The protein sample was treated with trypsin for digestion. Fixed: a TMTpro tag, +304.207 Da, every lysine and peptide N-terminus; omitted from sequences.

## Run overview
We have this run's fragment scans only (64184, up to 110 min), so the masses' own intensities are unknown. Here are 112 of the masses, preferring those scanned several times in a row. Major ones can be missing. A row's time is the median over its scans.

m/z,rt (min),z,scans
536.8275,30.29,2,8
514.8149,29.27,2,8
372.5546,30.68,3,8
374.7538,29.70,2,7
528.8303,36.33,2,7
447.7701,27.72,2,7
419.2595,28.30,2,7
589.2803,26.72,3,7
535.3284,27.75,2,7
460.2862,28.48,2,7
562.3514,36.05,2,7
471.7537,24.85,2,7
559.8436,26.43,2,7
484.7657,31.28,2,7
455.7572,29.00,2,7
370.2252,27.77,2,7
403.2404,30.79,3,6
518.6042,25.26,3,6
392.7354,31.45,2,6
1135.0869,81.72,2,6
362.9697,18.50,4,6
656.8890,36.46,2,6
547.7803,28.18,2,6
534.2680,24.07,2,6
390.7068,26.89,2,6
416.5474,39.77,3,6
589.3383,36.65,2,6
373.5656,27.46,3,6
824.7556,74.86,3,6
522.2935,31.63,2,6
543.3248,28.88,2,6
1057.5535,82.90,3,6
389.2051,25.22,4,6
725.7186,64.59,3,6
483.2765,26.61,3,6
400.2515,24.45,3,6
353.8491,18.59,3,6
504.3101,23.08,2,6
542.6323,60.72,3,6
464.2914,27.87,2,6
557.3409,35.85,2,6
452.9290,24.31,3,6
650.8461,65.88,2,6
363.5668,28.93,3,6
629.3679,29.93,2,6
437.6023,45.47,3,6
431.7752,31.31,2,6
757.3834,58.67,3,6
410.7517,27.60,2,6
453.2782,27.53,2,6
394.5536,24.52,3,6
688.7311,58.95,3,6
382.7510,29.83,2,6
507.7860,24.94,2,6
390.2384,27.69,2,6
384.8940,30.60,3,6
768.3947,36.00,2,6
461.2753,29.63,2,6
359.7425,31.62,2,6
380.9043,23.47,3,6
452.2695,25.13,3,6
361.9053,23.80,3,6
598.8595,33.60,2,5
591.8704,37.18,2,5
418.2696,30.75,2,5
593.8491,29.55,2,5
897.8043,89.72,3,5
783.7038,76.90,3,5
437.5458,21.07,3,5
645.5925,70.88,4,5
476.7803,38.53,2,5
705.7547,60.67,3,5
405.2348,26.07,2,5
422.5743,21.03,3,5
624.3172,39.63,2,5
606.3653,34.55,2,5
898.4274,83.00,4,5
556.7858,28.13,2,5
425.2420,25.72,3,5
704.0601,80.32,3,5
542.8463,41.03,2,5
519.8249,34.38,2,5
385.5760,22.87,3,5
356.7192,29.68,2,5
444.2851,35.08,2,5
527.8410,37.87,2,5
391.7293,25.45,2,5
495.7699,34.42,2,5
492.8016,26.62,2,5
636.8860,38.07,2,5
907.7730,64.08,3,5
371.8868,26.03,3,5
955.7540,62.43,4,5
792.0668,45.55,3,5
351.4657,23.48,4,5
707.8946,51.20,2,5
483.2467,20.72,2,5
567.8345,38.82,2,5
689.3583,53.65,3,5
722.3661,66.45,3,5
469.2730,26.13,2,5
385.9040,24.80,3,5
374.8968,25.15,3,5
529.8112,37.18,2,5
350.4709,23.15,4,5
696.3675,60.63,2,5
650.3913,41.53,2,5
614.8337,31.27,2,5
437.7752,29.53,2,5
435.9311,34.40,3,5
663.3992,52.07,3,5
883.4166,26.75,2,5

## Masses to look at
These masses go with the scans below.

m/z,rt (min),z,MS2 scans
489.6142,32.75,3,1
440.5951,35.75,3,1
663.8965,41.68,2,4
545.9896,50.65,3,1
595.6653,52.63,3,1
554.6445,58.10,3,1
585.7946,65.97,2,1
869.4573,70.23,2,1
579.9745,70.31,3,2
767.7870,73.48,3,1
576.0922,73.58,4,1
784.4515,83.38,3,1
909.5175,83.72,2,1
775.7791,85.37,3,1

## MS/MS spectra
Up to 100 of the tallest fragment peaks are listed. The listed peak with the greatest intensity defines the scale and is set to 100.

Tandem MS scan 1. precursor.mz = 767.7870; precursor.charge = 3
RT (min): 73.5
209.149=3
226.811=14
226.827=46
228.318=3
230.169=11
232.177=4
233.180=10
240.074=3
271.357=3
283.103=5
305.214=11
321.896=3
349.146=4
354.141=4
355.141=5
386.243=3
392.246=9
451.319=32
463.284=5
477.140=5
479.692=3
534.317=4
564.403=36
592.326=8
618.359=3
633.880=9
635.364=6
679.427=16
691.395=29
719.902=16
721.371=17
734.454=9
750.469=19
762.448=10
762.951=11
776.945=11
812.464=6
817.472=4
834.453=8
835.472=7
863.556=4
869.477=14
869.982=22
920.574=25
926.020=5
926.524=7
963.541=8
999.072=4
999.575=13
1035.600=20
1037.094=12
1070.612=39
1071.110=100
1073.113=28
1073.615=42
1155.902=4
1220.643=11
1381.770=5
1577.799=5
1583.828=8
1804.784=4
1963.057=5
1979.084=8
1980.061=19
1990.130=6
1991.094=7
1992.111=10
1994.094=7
Interpreted peaks: 451.319 -> y1 | 564.403 -> y2 | 679.427 -> y3 | 750.469 -> y4 | 863.556 -> y5 | 920.574 -> y6 | 1035.600 -> y7 | 734.454 -> y8++ | 392.246 -> b1 | 463.284 -> b2 | 592.326 -> b3 | 721.371 -> b4 | 834.453 -> b5 | 633.880 -> b6++ | 1381.770 -> b7 | 691.395 -> b7++ | 719.902 -> b8++ | 869.477 -> b11++ | 926.020 -> b12++ | 305.214 -> intact tag | 869.982 -> b11++ isotope | 926.524 -> b12++ isotope
Suggested sequence: SAEEIKDGIADLK
Certainty: high
Runners-up: n/a

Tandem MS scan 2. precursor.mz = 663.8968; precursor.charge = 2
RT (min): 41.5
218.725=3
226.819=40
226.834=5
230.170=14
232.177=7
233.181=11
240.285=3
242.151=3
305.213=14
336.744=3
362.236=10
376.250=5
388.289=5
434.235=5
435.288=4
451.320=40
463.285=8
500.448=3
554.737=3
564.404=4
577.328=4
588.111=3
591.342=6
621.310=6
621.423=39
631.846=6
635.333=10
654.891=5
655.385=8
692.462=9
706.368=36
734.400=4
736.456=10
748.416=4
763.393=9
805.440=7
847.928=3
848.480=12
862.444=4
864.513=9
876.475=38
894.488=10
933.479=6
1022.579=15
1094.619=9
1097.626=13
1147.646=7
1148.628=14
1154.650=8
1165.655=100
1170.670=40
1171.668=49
Interpreted peaks: 451.320 -> y1 | 564.404 -> y2 | 621.423 -> y3 | 736.456 -> y4 | 864.513 -> y5 | 362.236 -> b1 | 463.285 -> b2 | 591.342 -> b3 | 706.368 -> b4 | 763.393 -> b5 | 876.475 -> b6 | 435.288 -> a2 | 848.480 -> a6 | 654.891 -> precursor-H2O++ | 655.385 -> precursor-NH3++ | 305.213 -> intact tag
Suggested sequence: GTQDGLK
Certainty: fairly high
Runners-up: n/a

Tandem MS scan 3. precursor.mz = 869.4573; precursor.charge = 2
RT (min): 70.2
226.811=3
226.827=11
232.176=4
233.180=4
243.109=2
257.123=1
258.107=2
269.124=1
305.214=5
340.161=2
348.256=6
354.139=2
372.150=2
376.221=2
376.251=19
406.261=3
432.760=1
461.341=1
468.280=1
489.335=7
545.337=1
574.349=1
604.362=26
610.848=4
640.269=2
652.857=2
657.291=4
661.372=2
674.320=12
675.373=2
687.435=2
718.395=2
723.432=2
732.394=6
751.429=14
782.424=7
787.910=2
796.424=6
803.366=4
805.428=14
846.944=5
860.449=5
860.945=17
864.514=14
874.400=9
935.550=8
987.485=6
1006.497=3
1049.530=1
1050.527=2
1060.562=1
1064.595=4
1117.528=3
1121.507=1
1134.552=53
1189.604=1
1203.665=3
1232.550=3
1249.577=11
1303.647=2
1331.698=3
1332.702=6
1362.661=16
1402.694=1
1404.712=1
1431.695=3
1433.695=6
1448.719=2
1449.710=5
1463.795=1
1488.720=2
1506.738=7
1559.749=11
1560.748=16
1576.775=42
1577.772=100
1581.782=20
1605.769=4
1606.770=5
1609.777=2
Interpreted peaks: 674.320 -> y5 | 803.366 -> y6 | 874.400 -> y7 | 987.485 -> y8 | 1134.552 -> y9 | 1249.577 -> y10 | 1362.661 -> y11 | 376.251 -> b1 | 489.335 -> b2 | 604.362 -> b3 | 751.429 -> b4 | 864.514 -> b5 | 935.550 -> b6 | 1064.595 -> b7 | 610.848 -> b8++ | 675.373 -> b9++ | 732.394 -> b10++ | 796.424 -> b11++ | 257.123 -> y2-H2O | 258.107 -> y2-NH3 | 372.150 -> y3-NH3 | 657.291 -> y5-NH3 | 1117.528 -> y9-NH3 | 1232.550 -> y10-NH3 | 1203.665 -> b8-NH3 | 1332.702 -> b9-NH3 | 787.910 -> b11-NH3++ | 348.256 -> a1 | 461.341 -> a2 | 723.432 -> a4 | 860.449 -> precursor-H2O++ | 860.945 -> precursor-NH3++ | 243.109 -> int(NQ) | 305.214 -> intact tag
Suggested sequence: ALDFIAERENQQ
Certainty: high
Runners-up: n/a
Probably co-isolated: TPAIPYEDLSVAR, 2+, precursor 868.48. Ions: 545.337 -> y5 | 574.349 -> b3 | 687.435 -> b4 | 1049.530 -> y9

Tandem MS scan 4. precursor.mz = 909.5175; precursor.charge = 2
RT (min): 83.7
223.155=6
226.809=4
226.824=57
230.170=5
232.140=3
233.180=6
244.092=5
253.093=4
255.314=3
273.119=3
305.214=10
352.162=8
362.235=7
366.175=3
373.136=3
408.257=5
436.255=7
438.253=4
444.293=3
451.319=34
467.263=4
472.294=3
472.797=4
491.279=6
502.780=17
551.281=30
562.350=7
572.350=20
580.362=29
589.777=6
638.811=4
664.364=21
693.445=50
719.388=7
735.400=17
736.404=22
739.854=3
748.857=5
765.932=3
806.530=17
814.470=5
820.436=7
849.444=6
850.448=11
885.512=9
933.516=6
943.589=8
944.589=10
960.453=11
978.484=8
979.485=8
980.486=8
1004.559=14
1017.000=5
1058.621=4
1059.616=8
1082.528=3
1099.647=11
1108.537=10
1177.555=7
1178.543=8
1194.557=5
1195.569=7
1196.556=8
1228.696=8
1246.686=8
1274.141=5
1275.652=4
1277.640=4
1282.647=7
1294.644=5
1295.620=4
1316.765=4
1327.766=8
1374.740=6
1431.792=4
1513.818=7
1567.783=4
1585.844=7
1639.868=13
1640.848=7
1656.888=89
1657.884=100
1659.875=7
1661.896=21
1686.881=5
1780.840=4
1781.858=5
Interpreted peaks: 232.140 -> y2 | 444.293 -> y4 | 572.350 -> y5 | 814.470 -> y7 | 885.512 -> y8 | 1099.647 -> y10 | 1228.696 -> y11 | 1327.766 -> y12 | 362.235 -> b1 | 491.279 -> b2 | 719.388 -> b4 | 820.436 -> b5 | 933.516 -> b6 | 1004.559 -> b7 | 1246.686 -> b9 | 1374.740 -> b10 | 562.350 -> a3 | 305.214 -> intact tag
Suggested sequence: GEVETIALEQLVGR
Certainty: fairly high
Runners-up: n/a
Probably co-isolated: MDIANEESVNSAVDHILEK, 3+, precursor 908.14. Ions: 451.319 -> y1 | 551.281 -> b2 | 580.362 -> y2 | 664.364 -> b3 | 693.445 -> y3 | 735.400 -> b4 | 806.530 -> y4 | 849.444 -> b5 | 943.589 -> y5 | 978.484 -> b6 | 1058.621 -> y6 | 1194.557 -> b8

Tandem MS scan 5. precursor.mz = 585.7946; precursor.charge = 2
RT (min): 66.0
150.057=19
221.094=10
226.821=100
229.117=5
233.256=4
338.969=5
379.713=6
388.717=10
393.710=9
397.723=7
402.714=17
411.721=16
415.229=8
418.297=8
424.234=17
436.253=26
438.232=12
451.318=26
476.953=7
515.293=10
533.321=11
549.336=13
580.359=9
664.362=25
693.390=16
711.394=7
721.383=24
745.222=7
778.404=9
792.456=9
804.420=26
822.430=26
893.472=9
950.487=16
Interpreted peaks: 150.057 -> y1 | 221.094 -> y2 | 436.253 -> b1 | 549.336 -> b2 | 664.362 -> b3 | 721.383 -> b4 | 822.430 -> b5 | 893.472 -> b6 | 950.487 -> b7 | 804.420 -> b5-H2O | 693.390 -> a4
Suggested sequence: MLDGTAGAM
Certainty: high
Runners-up: n/a

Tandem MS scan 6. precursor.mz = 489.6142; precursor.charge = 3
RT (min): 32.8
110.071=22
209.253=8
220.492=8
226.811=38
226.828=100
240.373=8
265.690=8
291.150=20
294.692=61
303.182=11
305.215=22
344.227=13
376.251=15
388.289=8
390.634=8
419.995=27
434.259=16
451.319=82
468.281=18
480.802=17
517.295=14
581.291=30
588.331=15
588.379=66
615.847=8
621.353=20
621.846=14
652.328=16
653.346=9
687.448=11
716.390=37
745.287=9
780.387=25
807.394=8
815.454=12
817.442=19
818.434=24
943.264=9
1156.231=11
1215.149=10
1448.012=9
Interpreted peaks: 451.319 -> y1 | 588.379 -> y2 | 294.692 -> y2++ | 687.448 -> y3 | 344.227 -> y3++ | 517.295 -> y6++ | 434.259 -> b1 | 581.291 -> b2 | 652.328 -> b3 | 780.387 -> b4 | 588.331 -> b3-CH4SO | 716.390 -> b4-CH4SO | 815.454 -> b5-CH4SO | 468.281 -> precursor-CH4SO+++ | 110.071 -> immonium H | 305.215 -> intact tag
Suggested sequence: EM[Oxidation]AQVHK
Certainty: high
Runners-up: n/a

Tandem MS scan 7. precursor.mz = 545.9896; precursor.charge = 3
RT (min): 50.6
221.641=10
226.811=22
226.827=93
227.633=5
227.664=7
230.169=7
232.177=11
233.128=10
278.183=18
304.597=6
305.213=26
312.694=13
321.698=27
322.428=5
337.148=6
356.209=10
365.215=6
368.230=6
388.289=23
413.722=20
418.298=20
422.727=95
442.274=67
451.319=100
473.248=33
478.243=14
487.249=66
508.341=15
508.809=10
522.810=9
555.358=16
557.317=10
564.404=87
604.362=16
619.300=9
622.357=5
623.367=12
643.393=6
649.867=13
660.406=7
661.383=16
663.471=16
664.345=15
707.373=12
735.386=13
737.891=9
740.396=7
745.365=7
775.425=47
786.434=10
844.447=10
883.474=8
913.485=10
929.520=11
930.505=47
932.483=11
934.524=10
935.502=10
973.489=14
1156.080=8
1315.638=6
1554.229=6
Interpreted peaks: 451.319 -> y1 | 564.404 -> y2 | 663.471 -> y3 | 442.274 -> b1 | 221.641 -> b1++ | 555.358 -> b2 | 278.183 -> b2++ | 321.698 -> b3++ | 365.215 -> b4++ | 844.447 -> b5 | 422.727 -> b5++ | 973.489 -> b6 | 487.249 -> b6++ | 312.694 -> b3-H2O++ | 356.209 -> b4-H2O++ | 413.722 -> b5-H2O++ | 478.243 -> b6-H2O++ | 305.213 -> intact tag
Suggested sequence: HLSSDEVLK
Certainty: high
Runners-up: n/a

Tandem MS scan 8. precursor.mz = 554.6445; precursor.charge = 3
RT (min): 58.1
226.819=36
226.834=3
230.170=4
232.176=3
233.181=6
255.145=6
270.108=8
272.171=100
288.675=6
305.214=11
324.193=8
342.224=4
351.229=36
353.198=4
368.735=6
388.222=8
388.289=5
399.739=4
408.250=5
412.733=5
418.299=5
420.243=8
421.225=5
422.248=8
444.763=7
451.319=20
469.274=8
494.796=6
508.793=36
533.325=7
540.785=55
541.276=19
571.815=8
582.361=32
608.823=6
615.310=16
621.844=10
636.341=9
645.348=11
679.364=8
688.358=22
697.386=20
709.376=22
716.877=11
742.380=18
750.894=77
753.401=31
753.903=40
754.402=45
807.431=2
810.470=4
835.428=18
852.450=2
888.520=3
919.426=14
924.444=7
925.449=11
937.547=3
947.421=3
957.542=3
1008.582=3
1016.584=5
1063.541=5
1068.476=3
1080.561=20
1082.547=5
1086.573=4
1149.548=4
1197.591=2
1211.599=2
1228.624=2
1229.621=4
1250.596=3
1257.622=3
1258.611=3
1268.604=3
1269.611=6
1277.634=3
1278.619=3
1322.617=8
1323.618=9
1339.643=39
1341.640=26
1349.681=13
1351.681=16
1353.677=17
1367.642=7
Interpreted peaks: 451.319 -> y1 | 582.361 -> y2 | 697.386 -> y3 | 810.470 -> y4 | 957.542 -> y5 | 1086.573 -> y6 | 621.844 -> y7++ | 420.243 -> b1 | 288.675 -> b2++ | 353.198 -> b3++ | 852.450 -> b4 | 1080.561 -> b6 | 540.785 -> b6++ | 1211.599 -> b7 | 688.358 -> b3-NH3 | 835.428 -> b4-NH3 | 1063.541 -> b6-NH3 | 305.214 -> intact tag
Suggested sequence: DREFIDMK
Certainty: high
Runners-up: n/a

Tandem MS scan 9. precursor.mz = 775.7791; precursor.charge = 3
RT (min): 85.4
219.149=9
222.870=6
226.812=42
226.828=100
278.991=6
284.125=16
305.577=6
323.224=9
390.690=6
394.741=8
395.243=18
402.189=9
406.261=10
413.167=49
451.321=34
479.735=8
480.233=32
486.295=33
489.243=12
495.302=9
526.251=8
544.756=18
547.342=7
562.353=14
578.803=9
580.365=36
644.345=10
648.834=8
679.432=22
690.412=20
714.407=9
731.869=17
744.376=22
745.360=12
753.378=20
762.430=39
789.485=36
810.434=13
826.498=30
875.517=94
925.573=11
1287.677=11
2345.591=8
Interpreted peaks: 451.321 -> y1 | 580.365 -> y2 | 679.432 -> y3 | 826.498 -> y4 | 925.573 -> y5 | 547.342 -> b2 | 762.430 -> b4 | 875.517 -> b5 | 1287.677 -> b9 | 562.353 -> y2-H2O | 284.125 -> int(PAD) | 413.167 -> int(PADE) | 526.251 -> int(PADEL)
Suggested sequence: IESQLPADELVFVEK
Certainty: high
Runners-up: n/a

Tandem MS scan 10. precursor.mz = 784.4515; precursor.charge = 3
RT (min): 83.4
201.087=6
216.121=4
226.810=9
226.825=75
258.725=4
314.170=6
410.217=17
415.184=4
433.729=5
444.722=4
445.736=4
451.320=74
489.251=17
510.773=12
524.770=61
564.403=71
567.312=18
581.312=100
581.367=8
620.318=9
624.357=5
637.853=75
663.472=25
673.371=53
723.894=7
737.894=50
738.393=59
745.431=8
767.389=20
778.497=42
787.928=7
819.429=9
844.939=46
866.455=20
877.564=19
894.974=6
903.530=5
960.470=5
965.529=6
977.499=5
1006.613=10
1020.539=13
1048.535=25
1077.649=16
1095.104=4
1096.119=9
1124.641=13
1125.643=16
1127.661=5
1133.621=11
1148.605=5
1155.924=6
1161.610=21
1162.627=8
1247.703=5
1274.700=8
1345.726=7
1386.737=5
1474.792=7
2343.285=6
Interpreted peaks: 451.320 -> y1 | 564.403 -> y2 | 663.472 -> y3 | 778.497 -> y4 | 877.564 -> y5 | 1006.613 -> y6 | 1077.649 -> y7 | 819.429 -> b5 | 410.217 -> b5++ | 445.736 -> b6++ | 977.499 -> b7 | 489.251 -> b7++ | 1048.535 -> b8 | 524.770 -> b8++ | 1161.610 -> b9 | 581.312 -> b9++ | 1274.700 -> b10 | 637.853 -> b10++ | 1345.726 -> b11 | 673.371 -> b11++ | 1474.792 -> b12 | 737.894 -> b12++ | 844.939 -> b14++ | 960.470 -> b7-NH3 | 1020.539 -> a8 | 1133.621 -> a9 | 201.087 -> int(AE) | 314.170 -> int(LAE) | 415.184 -> int(AEVD) | 738.393 -> b12++ isotope
Suggested sequence: REGGDASAILAEVDVLK
Certainty: high
Runners-up: n/a
Probably co-isolated: EADFVVMEPTATPLQQLR, 3+, precursor 783.75. Ions: 620.318 -> b3 | 767.389 -> b4 | 866.455 -> b5 | 965.529 -> b6 | 1124.641 -> y10

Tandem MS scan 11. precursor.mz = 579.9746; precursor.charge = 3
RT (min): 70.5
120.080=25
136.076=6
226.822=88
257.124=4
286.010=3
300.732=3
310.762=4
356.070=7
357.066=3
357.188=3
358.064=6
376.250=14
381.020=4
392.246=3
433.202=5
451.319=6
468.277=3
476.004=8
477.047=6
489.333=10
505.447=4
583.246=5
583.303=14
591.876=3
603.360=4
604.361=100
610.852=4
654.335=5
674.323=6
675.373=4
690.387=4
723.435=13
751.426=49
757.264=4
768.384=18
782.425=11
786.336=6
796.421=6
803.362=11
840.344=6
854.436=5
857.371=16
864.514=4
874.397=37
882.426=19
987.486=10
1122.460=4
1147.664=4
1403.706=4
The same neutral mass as scan 3, in a different charge state and at about the same time. The peaks in common include scan 3's b5, b8++, b9++, b11++, y5, y6, y7 and y8.
Interpreted peaks: 674.323 -> y5 | 803.362 -> y6 | 874.397 -> y7 | 987.486 -> y8 | 376.250 -> b1 | 489.333 -> b2 | 604.361 -> b3 | 751.426 -> b4 | 864.514 -> b5 | 610.852 -> b8++ | 675.373 -> b9++ | 796.421 -> b11++ | 257.124 -> y2-H2O | 786.336 -> y6-NH3 | 857.371 -> y7-NH3 | 723.435 -> a4 | 357.188 -> int(AER) | 120.080 -> immonium F
Suggested sequence: ALDFIAERENQQ
Certainty: high
Runners-up: n/a

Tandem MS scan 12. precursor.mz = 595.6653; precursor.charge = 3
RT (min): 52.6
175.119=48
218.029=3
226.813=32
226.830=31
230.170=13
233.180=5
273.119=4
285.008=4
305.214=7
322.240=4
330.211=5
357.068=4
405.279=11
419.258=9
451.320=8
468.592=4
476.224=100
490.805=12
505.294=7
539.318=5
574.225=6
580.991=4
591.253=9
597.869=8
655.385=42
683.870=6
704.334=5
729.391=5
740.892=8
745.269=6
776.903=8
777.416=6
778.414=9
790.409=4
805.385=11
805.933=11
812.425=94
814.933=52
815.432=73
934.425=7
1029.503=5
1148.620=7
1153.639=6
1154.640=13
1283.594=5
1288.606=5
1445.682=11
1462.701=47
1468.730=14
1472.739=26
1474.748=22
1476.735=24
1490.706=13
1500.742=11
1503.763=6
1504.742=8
Interpreted peaks: 175.119 -> y1 | 476.224 -> y3 | 591.253 -> y4 | 704.334 -> y5 | 805.385 -> y6 | 934.425 -> y7 | 683.870 -> y8++ | 419.258 -> b1 | 490.805 -> b3++ | 597.869 -> b5++ | 655.385 -> b6++ | 805.933 -> b8++ | 273.119 -> y2-NH3 | 574.225 -> y4-NH3 | 305.214 -> intact tag
Suggested sequence: NKETLDWDR
Certainty: low
Runners-up: NKETIDWDR [low]
Mass alone cannot separate the I and L versions.

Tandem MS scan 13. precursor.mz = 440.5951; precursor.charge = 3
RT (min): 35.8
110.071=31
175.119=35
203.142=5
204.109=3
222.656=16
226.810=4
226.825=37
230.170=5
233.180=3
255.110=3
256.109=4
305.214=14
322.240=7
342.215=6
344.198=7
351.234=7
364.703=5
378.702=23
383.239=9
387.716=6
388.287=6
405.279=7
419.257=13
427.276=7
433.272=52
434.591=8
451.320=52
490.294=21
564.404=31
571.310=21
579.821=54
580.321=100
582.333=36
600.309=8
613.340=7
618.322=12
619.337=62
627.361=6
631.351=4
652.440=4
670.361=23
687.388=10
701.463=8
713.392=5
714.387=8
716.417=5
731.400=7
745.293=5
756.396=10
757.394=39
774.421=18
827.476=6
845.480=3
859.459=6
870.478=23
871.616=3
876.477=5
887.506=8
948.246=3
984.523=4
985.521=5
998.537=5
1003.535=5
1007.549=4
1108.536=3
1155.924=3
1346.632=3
Interpreted peaks: 175.119 -> y1 | 222.656 -> y3++ | 687.388 -> y6 | 344.198 -> y6++ | 774.421 -> y7 | 387.716 -> y7++ | 887.506 -> y8 | 433.272 -> b1 | 876.477 -> b6 | 427.276 -> y3-NH3 | 613.340 -> y5-NH3 | 670.361 -> y6-NH3 | 757.394 -> y7-NH3 | 870.478 -> y8-NH3 | 405.279 -> a1 | 434.591 -> precursor-H2O+++ | 305.214 -> intact tag
Suggested sequence: QLSGGELRR
Certainty: high
Runners-up: n/a

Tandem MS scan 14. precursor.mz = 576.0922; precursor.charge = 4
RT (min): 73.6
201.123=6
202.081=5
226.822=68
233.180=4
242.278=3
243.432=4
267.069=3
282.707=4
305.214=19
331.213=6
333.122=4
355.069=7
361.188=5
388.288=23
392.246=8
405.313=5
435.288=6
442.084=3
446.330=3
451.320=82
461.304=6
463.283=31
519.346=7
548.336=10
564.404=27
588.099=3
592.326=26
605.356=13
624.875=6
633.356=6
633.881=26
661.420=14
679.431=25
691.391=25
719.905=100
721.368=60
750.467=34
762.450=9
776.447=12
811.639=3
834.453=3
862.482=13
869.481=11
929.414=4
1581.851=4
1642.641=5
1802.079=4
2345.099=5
The same neutral mass as scan 1, at another charge and at about the same time. Recurring here: that scan's b6++, b7++, b8++, b11++, y1, y2, y3 and y4.
Interpreted peaks: 451.320 -> y1 | 564.404 -> y2 | 282.707 -> y2++ | 679.431 -> y3 | 750.467 -> y4 | 392.246 -> b1 | 463.283 -> b2 | 592.326 -> b3 | 721.368 -> b4 | 834.453 -> b5 | 633.881 -> b6++ | 691.391 -> b7++ | 719.905 -> b8++ | 776.447 -> b9++ | 869.481 -> b11++ | 661.420 -> y3-H2O | 331.213 -> y3-H2O++ | 624.875 -> b6-H2O++ | 435.288 -> a2 | 548.336 -> int(KD) | 605.356 -> int(KDG) | 305.214 -> intact tag
Suggested sequence: SAEEIKDGIADLK
Certainty: high
Runners-up: n/a

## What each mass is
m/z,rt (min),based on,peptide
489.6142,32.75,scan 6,EM[Oxidation]AQVHK
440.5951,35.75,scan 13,QLSGGELRR
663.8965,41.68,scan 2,GTQDGLK
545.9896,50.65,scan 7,HLSSDEVLK
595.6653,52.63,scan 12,NKETLDWDR (I or L uncertain)
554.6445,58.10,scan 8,DREFIDMK
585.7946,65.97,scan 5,MLDGTAGAM
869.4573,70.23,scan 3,ALDFIAERENQQ
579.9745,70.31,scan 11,ALDFIAERENQQ
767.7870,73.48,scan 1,SAEEIKDGIADLK
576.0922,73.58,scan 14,SAEEIKDGIADLK
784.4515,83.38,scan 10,REGGDASAILAEVDVLK
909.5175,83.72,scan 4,GEVETIALEQLVGR
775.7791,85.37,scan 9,IESQLPADELVFVEK